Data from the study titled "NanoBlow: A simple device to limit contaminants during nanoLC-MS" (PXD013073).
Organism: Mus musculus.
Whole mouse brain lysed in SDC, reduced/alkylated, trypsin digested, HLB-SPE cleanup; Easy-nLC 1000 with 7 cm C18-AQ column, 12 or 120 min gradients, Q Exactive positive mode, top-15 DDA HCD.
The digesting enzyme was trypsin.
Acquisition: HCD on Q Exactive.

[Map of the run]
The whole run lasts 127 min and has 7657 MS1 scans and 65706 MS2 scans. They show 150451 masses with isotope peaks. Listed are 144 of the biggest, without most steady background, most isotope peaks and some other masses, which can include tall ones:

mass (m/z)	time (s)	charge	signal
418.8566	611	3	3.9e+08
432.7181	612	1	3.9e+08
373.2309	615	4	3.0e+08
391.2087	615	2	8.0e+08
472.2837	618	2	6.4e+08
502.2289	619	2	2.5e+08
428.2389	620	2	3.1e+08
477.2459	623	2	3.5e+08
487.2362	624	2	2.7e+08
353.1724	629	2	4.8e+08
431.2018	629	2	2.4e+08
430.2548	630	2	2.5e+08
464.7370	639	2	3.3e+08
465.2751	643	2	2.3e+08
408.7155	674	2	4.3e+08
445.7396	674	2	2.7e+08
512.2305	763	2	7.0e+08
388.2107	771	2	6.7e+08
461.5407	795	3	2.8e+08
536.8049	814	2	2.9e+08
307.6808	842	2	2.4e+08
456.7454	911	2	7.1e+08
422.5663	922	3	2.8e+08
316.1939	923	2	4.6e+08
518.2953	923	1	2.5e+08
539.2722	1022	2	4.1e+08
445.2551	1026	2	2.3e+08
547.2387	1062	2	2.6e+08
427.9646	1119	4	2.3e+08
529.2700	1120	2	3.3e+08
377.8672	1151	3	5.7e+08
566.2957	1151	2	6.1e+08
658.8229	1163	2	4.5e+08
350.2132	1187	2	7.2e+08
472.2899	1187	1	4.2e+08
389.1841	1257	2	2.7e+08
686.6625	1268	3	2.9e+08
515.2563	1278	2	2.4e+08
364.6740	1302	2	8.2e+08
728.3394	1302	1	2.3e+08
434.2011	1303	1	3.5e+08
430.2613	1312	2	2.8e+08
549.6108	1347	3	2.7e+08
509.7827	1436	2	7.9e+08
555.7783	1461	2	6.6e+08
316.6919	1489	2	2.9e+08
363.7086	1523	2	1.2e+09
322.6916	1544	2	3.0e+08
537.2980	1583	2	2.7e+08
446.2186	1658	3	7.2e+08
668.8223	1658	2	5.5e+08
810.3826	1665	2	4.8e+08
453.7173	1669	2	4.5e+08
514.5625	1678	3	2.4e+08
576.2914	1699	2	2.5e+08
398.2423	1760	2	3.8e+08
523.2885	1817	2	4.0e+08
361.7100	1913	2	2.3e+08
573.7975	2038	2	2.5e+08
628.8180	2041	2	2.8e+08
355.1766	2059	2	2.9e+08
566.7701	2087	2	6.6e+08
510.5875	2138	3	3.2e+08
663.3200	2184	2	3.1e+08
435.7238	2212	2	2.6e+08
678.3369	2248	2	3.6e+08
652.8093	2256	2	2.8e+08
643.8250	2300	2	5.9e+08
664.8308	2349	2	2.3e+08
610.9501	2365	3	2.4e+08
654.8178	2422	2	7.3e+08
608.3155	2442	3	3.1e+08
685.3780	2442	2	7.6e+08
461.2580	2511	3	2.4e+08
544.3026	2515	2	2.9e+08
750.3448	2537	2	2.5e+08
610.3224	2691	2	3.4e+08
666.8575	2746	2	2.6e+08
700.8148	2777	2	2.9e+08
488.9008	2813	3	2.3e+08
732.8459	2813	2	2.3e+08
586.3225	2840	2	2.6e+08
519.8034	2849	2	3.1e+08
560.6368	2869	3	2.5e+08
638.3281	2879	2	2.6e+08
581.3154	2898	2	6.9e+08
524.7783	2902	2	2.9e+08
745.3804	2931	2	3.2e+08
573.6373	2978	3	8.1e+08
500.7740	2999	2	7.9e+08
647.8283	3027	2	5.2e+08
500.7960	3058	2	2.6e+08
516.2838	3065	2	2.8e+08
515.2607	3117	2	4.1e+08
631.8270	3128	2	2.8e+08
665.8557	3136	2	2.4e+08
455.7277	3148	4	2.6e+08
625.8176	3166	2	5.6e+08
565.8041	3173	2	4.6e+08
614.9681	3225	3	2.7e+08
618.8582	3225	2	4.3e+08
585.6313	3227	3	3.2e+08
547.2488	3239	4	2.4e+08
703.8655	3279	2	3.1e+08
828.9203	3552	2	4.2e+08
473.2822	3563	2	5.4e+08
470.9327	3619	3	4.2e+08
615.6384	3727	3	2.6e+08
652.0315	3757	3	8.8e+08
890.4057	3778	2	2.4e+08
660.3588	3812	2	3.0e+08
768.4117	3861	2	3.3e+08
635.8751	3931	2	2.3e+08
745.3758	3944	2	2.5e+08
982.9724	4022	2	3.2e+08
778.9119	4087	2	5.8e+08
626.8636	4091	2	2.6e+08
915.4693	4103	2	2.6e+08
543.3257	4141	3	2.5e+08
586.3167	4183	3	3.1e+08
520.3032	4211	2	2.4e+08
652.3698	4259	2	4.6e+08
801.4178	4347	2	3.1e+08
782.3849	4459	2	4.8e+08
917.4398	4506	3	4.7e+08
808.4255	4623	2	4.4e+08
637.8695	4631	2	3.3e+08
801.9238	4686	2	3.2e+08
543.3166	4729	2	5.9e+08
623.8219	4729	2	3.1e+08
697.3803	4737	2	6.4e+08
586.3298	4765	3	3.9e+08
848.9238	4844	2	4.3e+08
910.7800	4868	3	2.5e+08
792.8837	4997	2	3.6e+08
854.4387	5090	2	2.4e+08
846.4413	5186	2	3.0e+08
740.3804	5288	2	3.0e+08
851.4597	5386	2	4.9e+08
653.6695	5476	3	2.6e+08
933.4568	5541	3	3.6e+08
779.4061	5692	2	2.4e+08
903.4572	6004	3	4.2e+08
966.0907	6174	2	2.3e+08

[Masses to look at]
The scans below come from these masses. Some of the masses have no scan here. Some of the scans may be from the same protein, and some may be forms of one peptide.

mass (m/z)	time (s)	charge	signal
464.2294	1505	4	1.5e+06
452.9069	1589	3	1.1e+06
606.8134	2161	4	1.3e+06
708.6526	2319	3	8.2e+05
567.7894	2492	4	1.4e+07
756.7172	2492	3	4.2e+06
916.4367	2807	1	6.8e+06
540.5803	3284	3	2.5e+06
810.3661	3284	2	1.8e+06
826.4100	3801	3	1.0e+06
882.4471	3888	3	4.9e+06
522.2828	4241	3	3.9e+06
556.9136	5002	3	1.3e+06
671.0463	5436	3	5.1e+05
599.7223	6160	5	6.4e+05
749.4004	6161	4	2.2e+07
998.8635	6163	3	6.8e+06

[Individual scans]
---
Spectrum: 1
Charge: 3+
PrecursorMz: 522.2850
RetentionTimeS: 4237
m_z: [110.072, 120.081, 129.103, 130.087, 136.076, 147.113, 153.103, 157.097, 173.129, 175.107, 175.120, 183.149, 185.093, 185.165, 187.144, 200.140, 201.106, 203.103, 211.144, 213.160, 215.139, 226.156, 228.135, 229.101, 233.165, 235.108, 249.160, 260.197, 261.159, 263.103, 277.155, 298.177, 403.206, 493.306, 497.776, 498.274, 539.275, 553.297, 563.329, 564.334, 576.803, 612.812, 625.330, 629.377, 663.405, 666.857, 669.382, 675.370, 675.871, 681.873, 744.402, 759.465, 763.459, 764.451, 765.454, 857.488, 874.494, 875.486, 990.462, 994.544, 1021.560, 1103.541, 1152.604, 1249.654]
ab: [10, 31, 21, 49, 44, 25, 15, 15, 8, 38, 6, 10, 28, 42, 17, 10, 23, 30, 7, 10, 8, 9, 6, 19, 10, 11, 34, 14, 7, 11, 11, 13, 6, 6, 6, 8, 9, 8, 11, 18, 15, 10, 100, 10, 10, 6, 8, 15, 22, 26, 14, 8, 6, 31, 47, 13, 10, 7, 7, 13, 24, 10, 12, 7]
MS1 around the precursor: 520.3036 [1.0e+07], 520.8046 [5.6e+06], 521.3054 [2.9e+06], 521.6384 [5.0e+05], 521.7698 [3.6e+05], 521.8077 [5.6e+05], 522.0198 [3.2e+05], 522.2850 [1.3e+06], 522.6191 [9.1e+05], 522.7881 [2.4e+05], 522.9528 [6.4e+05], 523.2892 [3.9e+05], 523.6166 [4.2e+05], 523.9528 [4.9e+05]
Matches:
* TTLPMFDKEELLK, probability 99%
Protein: Branched-chain-amino-acid aminotransferase, cytosolic (Bcat1, P24288)
Assignments: immonium F at 120.081 | y1-H2O at 129.103 | y1-NH3 at 130.087 | y1 at 147.113 | a2 at 175.107 | int LP-CO at 183.149 | b2-H2O at 185.093 | y3++ at 187.144 | int PM-CO at 201.106 | b2 at 203.103 | int LP at 211.144 | int TL at 215.139 | int PM at 229.101 | int FD-CO at 235.108 | y2 at 260.197 | int FD at 263.103 | b3-H2O at 298.177 | y9++ at 576.803 | y10++ at 625.330 | y11++ at 681.873 | y6 at 759.465 | y7 at 874.494 | y8 at 1021.560 | y9 at 1152.604 | y10 at 1249.654

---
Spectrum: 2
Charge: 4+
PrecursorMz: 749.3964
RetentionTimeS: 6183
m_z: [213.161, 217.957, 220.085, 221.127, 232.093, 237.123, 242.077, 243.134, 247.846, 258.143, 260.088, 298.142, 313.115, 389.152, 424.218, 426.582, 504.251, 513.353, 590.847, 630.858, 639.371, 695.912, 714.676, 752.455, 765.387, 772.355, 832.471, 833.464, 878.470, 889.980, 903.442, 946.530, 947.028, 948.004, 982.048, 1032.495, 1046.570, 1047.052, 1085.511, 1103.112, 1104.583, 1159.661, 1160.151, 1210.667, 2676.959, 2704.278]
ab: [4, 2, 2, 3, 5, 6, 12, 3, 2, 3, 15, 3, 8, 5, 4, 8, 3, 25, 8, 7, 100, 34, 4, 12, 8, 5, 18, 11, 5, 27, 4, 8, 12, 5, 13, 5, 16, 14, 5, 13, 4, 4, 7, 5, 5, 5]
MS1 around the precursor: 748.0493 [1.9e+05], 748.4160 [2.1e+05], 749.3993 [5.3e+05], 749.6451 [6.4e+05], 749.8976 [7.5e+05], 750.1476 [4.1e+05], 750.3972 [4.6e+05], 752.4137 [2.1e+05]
Matches:
* DGSASGTTLLEALDC[Carbamidomethyl]ILPPTRPTDKPLR, probability 90%
Protein: Elongation factor 1-alpha 1 (Eef1a1, P10126)
Assignments: a3 at 232.093 | b3-H2O at 242.077 | int LE at 243.134 | b3 at 260.088 | b4-H2O at 313.115 | int LDC[Carbamidomethyl] at 389.152 | y11+++ at 426.582 | y4 at 513.353 | y10++ at 590.847 | y11-NH3++ at 630.858 | y11++ at 639.371 | y12++ at 695.912 | y13++ at 752.455 | b9-H2O at 772.355 | y14++ at 832.471 | y15++ at 889.980 | b10 at 903.442 | y16++ at 946.530 | y16++ isotope at 947.028 | y17++ at 982.048 | b11 at 1032.495 | y18++ at 1046.570 | b12-H2O at 1085.511 | y19++ at 1103.112 | y20++ at 1159.661

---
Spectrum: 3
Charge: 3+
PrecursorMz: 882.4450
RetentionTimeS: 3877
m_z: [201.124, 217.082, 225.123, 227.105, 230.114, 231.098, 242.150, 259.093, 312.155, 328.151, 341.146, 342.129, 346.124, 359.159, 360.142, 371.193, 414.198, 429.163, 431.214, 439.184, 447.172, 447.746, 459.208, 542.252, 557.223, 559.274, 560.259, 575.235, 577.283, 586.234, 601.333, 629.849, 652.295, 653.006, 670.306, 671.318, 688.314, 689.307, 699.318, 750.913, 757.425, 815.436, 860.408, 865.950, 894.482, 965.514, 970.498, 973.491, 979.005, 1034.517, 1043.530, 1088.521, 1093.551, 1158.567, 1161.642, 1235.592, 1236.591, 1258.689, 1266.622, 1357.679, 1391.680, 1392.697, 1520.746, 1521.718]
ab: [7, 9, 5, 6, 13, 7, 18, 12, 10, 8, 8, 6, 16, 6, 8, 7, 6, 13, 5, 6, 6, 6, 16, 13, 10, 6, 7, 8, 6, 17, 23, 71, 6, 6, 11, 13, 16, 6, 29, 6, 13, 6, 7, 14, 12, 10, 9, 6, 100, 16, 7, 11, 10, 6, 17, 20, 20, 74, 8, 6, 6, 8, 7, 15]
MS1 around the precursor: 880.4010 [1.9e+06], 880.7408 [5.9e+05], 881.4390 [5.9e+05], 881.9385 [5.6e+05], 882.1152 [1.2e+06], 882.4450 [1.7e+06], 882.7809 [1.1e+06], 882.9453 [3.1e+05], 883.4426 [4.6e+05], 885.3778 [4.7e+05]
Matches:
* ISEETQPETEELPPVAHGVPITDR via the M+1 peak, probability 85%
* another sequence or form, probability 15%
Protein: Protein IMPACT (Impact, O55091)
Assignments: b2 at 201.124 | int SE at 217.082 | int PE at 227.105 | int TQ at 230.114 | int ET at 231.098 | int EE at 259.093 | b3-H2O at 312.155 | int PET at 328.151 | int ETQ-H2O at 341.146 | int EET-H2O at 342.129 | int SEE at 346.124 | int ETQ at 359.159 | int EET at 360.142 | a4 at 431.214 | int SEET at 447.172 | y8++ at 447.746 | b4 at 459.208 | b5-H2O at 542.252 | b5 at 560.259 | int PETEE at 586.234 | y5 at 601.333 | y12++ at 629.849 | b6-H2O at 670.306 | b6 at 688.314 | int PETEEL at 699.318 | y14++ at 750.913 | y7 at 757.425 | y15++ at 815.436 | y16++ at 865.950 | y8 at 894.482 | y9 at 965.514 | y18-NH3++ at 970.498 | y18++ at 979.005 | y19-NH3++ at 1034.517 | y20++ at 1093.551 | y11 at 1161.642 | b23++ at 1235.592 | y12 at 1258.689

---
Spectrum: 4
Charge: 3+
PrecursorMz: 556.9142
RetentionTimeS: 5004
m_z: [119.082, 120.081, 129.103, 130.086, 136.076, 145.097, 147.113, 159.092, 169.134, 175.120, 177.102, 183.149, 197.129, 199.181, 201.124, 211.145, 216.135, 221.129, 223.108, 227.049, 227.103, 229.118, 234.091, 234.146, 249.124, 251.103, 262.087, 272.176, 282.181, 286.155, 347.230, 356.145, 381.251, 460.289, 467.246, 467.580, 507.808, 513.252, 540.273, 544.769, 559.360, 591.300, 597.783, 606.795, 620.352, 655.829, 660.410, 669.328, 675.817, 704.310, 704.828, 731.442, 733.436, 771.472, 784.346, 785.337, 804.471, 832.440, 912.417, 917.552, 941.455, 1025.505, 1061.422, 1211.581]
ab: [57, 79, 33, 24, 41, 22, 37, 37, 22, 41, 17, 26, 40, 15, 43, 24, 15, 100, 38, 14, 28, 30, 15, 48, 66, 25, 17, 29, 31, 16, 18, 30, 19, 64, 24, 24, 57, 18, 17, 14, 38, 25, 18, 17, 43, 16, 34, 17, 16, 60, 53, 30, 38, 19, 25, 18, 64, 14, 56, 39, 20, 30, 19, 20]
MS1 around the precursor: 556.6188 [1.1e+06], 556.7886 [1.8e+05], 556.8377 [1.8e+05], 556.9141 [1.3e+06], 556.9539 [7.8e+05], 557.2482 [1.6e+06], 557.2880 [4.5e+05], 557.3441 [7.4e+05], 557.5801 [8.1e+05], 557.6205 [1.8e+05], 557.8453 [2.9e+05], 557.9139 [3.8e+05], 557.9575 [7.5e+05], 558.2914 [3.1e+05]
Matches: unassigned

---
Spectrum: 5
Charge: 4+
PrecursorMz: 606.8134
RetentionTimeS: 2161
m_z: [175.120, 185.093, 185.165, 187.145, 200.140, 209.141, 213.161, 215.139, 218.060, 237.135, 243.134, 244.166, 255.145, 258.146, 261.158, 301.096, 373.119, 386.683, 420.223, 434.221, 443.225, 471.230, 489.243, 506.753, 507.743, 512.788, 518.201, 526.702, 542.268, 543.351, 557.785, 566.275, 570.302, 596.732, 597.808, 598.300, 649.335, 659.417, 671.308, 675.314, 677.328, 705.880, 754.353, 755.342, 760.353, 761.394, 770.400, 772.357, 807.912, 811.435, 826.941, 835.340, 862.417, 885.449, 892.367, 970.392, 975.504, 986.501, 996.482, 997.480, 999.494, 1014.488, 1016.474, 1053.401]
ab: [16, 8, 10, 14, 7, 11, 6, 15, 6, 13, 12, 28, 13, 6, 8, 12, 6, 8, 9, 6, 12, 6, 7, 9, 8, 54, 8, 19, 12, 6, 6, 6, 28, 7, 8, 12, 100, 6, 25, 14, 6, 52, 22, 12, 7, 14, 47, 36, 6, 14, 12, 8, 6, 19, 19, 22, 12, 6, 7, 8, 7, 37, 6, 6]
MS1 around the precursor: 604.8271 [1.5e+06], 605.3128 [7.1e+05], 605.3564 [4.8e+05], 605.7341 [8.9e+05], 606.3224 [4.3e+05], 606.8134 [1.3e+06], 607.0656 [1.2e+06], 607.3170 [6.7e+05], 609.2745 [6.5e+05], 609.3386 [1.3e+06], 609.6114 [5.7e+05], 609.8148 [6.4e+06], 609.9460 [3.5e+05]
Matches:
* RQEGAETLELSADGRPVTTHTR, probability 99%
Protein: Vesicular glutamate transporter 1 (Slc17a7, Q3TXX4)
Assignments: y1 at 175.120 | int TL-CO at 187.145 | int TL at 215.139 | int LE at 243.134 | b7++ at 386.683 | b8-H2O++ at 434.221 | b8++ at 443.225 | b4 at 471.230 | b9++ at 507.743 | y9++ at 512.788 | b5 at 542.268 | y10++ at 570.302 | y5-NH3 at 598.300 | y12++ at 649.335 | b6 at 671.308 | y13++ at 705.880 | b7-H2O at 754.353 | b7-NH3 at 755.342 | y14-H2O++ at 761.394 | y14++ at 770.400 | b7 at 772.357 | y7 at 811.435 | y15++ at 826.941 | b8 at 885.449 | b9-H2O at 996.482 | b9-H2O isotope at 997.480 | b9 at 1014.488

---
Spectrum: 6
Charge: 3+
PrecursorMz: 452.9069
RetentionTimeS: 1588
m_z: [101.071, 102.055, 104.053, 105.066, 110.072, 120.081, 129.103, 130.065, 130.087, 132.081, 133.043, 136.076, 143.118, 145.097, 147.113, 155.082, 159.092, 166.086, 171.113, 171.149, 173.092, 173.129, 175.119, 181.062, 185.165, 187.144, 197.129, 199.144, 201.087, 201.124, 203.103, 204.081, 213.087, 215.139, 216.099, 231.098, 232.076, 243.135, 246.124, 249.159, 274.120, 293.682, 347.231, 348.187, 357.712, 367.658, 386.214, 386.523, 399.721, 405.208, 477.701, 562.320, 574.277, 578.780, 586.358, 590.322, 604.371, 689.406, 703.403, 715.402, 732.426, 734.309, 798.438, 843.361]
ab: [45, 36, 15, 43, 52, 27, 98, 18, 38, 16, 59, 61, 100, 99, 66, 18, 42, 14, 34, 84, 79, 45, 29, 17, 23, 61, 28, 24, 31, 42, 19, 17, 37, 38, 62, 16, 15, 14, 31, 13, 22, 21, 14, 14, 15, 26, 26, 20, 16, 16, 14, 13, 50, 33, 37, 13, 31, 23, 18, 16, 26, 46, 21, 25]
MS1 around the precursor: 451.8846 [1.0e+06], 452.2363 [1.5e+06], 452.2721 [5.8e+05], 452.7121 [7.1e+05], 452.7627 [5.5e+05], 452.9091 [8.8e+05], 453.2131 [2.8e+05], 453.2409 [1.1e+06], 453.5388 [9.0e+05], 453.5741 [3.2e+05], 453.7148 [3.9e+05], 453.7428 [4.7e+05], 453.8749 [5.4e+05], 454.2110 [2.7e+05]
Matches:
* SQITEPDPDVKK, probability 90%
Protein: Protein IMPACT (Impact, O55091)
Assignments: immonium Q at 101.071 | immonium E at 102.055 | y1-H2O at 129.103 | y1-NH3 at 130.087 | y1 at 147.113 | b2 at 216.099 | y5++ at 293.682 | y7++ at 399.721 | y5 at 586.358 | y7 at 798.438

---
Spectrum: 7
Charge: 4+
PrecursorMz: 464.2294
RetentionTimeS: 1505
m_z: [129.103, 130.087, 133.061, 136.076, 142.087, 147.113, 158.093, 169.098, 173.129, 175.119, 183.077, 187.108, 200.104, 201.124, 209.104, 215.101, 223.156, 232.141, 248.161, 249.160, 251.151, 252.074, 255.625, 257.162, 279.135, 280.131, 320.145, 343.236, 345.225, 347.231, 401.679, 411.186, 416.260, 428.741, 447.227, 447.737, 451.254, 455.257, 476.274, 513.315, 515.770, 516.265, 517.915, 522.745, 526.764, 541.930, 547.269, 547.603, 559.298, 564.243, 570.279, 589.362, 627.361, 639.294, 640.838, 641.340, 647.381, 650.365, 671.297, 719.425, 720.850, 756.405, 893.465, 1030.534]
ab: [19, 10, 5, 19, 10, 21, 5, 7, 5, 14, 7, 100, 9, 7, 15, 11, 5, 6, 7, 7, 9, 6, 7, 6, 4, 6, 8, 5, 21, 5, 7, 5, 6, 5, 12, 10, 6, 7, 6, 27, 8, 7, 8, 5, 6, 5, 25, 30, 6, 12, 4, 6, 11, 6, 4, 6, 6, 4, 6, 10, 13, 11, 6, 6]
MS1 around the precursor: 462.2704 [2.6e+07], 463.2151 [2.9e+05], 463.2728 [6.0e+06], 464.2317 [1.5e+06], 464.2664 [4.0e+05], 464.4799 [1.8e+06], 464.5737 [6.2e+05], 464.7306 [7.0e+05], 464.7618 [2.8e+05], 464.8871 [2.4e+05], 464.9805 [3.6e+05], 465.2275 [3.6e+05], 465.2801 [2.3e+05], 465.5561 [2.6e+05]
Matches:
* DVAQC[Carbamidomethyl]HLHHENPALGR, probability 99%
Protein: IQ motif and SEC7 domain-containing protein 2 (Iqsec2, Q5DU25)
Assignments: y1-NH3 at 158.093 | int PA at 169.098 | y1 at 175.119 | a2 at 187.108 | int AQ at 200.104 | b2 at 215.101 | int HL-CO at 223.156 | y2 at 232.141 | int HL at 251.151 | y5++ at 257.162 | y3 at 345.225 | y4 at 416.260 | y8++ at 447.227 | y5 at 513.315 | y9++ at 515.770 | y14+++ at 547.269 | y14+++ isotope at 547.603 | y6 at 627.361 | y11++ at 640.838 | y11++ isotope at 641.340 | b11++ at 671.297 | y12++ at 720.850 | y7 at 756.405 | y8 at 893.465 | y9 at 1030.534

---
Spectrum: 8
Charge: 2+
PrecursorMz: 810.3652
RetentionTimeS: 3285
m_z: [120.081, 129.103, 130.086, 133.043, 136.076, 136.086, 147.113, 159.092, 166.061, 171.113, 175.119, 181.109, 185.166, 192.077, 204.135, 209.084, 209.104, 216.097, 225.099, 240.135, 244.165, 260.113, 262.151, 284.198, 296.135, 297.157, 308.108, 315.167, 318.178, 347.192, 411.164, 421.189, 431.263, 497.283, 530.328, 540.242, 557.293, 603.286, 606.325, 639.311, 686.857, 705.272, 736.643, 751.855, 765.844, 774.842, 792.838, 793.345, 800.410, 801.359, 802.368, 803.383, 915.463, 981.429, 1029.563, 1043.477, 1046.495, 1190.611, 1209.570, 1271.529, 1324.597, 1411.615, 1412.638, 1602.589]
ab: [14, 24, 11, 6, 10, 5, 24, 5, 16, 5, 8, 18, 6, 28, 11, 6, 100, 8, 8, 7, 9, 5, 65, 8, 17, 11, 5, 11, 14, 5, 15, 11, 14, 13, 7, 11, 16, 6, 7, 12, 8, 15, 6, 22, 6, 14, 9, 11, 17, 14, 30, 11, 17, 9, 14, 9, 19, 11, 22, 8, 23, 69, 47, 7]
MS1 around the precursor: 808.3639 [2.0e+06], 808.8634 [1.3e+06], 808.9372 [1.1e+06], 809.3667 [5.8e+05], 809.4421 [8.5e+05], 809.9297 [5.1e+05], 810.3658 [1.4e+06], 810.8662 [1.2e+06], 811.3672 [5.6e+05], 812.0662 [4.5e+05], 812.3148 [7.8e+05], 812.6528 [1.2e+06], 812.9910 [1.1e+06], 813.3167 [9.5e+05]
Matches:
* AHSDYMLYVYDSR, probability 99%
Protein: a variant or close relative of Cell adhesion molecule 1 (Cadm1, Q8R5M8)
Assignments: immonium Y at 136.076 | y1 at 175.119 | a2 at 181.109 | b2 at 209.104 | int HS at 225.099 | y2 at 262.151 | b3 at 296.135 | b4 at 411.164 | y4 at 540.242 | y5 at 639.311 | b6 at 705.272 | y12-H2O++ at 765.844 | y12++ at 774.842 | precursor-H2O++ at 801.359 | y6 at 802.368 | y7 at 915.463 | b8 at 981.429 | y8 at 1046.495 | y9 at 1209.570 | y10 at 1324.597 | y11 at 1411.615

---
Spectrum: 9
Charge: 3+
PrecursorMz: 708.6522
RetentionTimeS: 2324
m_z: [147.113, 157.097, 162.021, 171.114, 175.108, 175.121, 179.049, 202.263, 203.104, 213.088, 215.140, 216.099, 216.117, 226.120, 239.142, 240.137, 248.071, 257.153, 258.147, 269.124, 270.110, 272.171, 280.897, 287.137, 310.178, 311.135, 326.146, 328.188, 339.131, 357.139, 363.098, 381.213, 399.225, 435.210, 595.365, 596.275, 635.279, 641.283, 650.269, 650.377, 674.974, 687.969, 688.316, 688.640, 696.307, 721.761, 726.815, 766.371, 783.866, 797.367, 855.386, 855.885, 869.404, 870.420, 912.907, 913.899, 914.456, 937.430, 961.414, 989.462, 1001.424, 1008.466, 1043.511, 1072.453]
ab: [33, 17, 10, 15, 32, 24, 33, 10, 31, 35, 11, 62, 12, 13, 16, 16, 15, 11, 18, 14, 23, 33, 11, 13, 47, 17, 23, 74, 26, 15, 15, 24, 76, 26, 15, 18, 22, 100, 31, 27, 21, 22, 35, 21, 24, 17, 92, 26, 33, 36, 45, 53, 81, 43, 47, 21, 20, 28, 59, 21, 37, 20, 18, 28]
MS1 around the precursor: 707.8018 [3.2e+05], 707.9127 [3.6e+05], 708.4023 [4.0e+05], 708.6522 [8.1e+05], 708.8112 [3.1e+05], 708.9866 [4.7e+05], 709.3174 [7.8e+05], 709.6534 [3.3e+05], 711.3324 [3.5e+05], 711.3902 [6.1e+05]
Matches:
* TTPDGSIGEMEHPENEPAGR, probability 90%
Protein: a variant or close relative of Protocadherin 1 (Pcdh1, F7BJK1)
Assignments: a2 at 175.108 | y1 at 175.121 | b2 at 203.104 | int PAG at 226.120 | int GSI-H2O at 240.137 | int GSI at 258.147 | int PDG at 270.110 | int PDGS at 357.139 | y8++ at 435.210 | y18+++ at 641.283 | y13++ at 726.815 | y16++ at 855.386 | y16++ isotope at 855.885 | y8 at 869.404 | y17++ at 912.907 | y18++ at 961.414 | y9-NH3 at 989.462

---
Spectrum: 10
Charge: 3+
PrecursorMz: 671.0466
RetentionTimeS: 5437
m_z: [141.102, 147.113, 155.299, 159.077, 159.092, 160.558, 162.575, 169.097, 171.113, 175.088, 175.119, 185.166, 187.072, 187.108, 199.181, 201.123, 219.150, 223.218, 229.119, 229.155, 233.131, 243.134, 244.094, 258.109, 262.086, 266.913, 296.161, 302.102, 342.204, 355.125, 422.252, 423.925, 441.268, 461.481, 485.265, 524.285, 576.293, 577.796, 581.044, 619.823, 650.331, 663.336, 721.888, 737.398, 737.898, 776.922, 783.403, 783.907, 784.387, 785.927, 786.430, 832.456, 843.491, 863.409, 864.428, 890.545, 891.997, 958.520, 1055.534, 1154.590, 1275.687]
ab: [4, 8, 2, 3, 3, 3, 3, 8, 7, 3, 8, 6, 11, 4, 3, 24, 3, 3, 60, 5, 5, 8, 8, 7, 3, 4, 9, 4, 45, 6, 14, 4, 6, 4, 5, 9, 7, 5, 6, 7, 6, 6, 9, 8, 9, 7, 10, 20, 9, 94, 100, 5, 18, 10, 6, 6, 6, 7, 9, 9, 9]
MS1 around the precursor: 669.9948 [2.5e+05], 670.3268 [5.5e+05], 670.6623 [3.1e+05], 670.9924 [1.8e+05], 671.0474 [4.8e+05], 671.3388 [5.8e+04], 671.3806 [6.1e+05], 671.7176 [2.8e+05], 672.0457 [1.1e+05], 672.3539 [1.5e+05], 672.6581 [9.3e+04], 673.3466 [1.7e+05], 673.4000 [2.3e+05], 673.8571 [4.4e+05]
Matches:
* VELVPPTPAEIPTAIQSVK, carrying a sodium ion in place of a proton (+21.982 Da) at an undetermined site, probability 40%
* another sequence or form, probability 60%
Protein: ATP synthase F(0) complex subunit g, mitochondrial (Atp5mg, Q9CPQ8), if the peptide is right
Assignments: int PA-CO at 141.102 | y1 at 147.113 | int PA at 169.097 | int SV at 187.108 | a2 at 201.123 | b2 at 229.119 | y2-NH3 at 229.155 | int EL at 243.134 | int PPT at 296.161 | b3 at 342.204 | y8++ at 422.252 | b4 at 441.268 | y14++ at 737.398 | y14++ isotope at 737.898 | y15-H2O++ at 776.922 | y15++ at 785.927 | y15++ isotope at 786.430 | y8 at 843.491 | y17++ at 891.997 | b10 at 1055.534 | y12 at 1275.687

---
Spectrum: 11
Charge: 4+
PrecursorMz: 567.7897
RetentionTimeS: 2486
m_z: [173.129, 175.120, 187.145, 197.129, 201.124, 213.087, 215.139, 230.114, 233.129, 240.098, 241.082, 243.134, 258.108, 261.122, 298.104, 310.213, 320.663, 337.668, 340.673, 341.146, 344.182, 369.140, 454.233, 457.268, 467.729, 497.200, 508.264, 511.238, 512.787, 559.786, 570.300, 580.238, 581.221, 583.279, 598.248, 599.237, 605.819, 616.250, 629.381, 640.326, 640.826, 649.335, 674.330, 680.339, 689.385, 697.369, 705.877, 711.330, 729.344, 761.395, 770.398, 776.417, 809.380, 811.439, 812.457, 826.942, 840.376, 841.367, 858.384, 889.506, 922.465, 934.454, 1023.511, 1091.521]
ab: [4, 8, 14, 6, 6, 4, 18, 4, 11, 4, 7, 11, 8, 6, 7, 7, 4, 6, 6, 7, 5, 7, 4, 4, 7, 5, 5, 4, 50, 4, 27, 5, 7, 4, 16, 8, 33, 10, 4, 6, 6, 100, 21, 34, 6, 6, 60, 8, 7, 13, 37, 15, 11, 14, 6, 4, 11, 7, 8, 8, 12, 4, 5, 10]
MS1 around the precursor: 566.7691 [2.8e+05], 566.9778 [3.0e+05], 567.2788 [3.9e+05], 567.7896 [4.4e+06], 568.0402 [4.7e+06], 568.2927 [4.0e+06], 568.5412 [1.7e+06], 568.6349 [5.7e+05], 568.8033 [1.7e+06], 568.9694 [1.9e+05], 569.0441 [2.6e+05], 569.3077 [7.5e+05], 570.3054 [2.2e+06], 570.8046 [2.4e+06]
Compared with scan 5, the neutral mass is about 156.09 Da lighter. Recurring here: scan 5's y1, y7, y9++, y10++, y12++, y13++, y14++ and y15++. Shifted by that mass: scan 5's b8 to 729.344 (b7 here), b9 to 858.384 (b8 here).
Matches:
* QEGAETLELSADGRPVTTHTR, probability 99%
Protein: Vesicular glutamate transporter 1 (Slc17a7, Q3TXX4)
Assignments: int LS-CO at 173.129 | y1 at 175.120 | int TL-CO at 187.145 | int PV at 197.129 | int LS at 201.124 | int TL at 215.139 | a2 at 230.114 | b2-H2O at 240.098 | b2-NH3 at 241.082 | int LE at 243.134 | b2 at 258.108 | b3-NH3 at 298.104 | int ETL at 344.182 | b4-NH3 at 369.140 | int TLEL at 457.268 | b5-H2O at 497.200 | y9++ at 512.787 | y10++ at 570.300 | b6-H2O at 598.248 | b6-NH3 at 599.237 | y11++ at 605.819 | y12-H2O++ at 640.326 | y12-NH3++ at 640.826 | y12++ at 649.335 | y6-NH3 at 697.369 | y13++ at 705.877 | b7-H2O at 711.330 | b7 at 729.344 | y14-H2O++ at 761.395 | y14++ at 770.398 | y7 at 811.439 | y15++ at 826.942 | b8-H2O at 840.376 | b8 at 858.384

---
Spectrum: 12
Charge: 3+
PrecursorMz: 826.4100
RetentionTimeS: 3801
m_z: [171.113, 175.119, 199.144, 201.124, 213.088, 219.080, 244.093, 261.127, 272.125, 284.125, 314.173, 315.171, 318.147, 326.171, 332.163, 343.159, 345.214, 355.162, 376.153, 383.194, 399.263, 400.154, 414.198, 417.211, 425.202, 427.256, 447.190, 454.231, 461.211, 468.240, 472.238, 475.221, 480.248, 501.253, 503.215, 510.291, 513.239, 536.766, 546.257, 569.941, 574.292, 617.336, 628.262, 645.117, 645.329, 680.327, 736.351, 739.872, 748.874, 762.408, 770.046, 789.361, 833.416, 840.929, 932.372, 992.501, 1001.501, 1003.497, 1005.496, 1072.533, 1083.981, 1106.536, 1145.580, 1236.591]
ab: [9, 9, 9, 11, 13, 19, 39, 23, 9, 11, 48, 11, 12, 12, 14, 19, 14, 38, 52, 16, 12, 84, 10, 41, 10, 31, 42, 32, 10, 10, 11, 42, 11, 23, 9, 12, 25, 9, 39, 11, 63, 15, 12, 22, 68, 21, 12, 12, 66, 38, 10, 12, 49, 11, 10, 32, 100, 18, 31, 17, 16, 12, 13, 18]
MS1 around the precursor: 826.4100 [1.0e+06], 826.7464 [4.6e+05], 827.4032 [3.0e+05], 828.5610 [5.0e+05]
Matches:
* AAETVPDLPSPPTEAPAPASNTSTR, probability 90%
Protein: TOM1-like protein 2 (Tom1l2, Q5SRX1)
Assignments: y1 at 175.119 | b3 at 272.125 | int PDL at 326.171 | b4-H2O at 355.162 | int SPPT at 383.194 | y8++ at 417.211 | int PPTE at 425.202 | b5-H2O at 454.231 | b5 at 472.238 | int PSPPT at 480.248 | y10++ at 501.253 | y11++ at 536.766 | y7 at 736.351 | y15-H2O++ at 739.872 | y15++ at 748.874 | y8 at 833.416 | y17++ at 840.929 | y10 at 1001.501 | y20++ at 1003.497 | y11 at 1072.533

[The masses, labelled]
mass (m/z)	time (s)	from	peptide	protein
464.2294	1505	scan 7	DVAQC[Carbamidomethyl]HLHHENPALGR	Iqsec2
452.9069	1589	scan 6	SQITEPDPDVKK	Impact
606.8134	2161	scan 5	RQEGAETLELSADGRPVTTHTR	Slc17a7
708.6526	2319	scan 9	TTPDGSIGEMEHPENEPAGR	a variant or close relative of Pcdh1
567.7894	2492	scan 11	QEGAETLELSADGRPVTTHTR	Slc17a7
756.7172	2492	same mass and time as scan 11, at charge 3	QEGAETLELSADGRPVTTHTR	Slc17a7
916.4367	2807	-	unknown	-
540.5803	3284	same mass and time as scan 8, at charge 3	AHSDYMLYVYDSR	a variant or close relative of Cadm1
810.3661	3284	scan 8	AHSDYMLYVYDSR	a variant or close relative of Cadm1
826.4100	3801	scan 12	AAETVPDLPSPPTEAPAPASNTSTR	Tom1l2
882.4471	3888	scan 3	ISEETQPETEELPPVAHGVPITDR via the M+1 peak	Impact
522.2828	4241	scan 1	TTLPMFDKEELLK	Bcat1
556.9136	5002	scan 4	unknown	-
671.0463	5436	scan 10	VELVPPTPAEIPTAIQSVK with a sodium ion in place of a proton (+21.982 Da); the site is not settled (only a guess)	Atp5mg, if the peptide is right
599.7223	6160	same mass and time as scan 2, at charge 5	DGSASGTTLLEALDC[Carbamidomethyl]ILPPTRPTDKPLR	Eef1a1
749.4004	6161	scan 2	DGSASGTTLLEALDC[Carbamidomethyl]ILPPTRPTDKPLR	Eef1a1
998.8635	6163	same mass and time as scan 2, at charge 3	DGSASGTTLLEALDC[Carbamidomethyl]ILPPTRPTDKPLR	Eef1a1

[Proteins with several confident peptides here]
- Scans 3 and 6: 2 peptides of Protein IMPACT (Impact, O55091). These scans cover residues 117-128 and 158-181 of its 318 residues.
- Scans 5 and 11: 2 peptides of Vesicular glutamate transporter 1 (Slc17a7, Q3TXX4). These scans cover residues 26-47 of its 560 residues.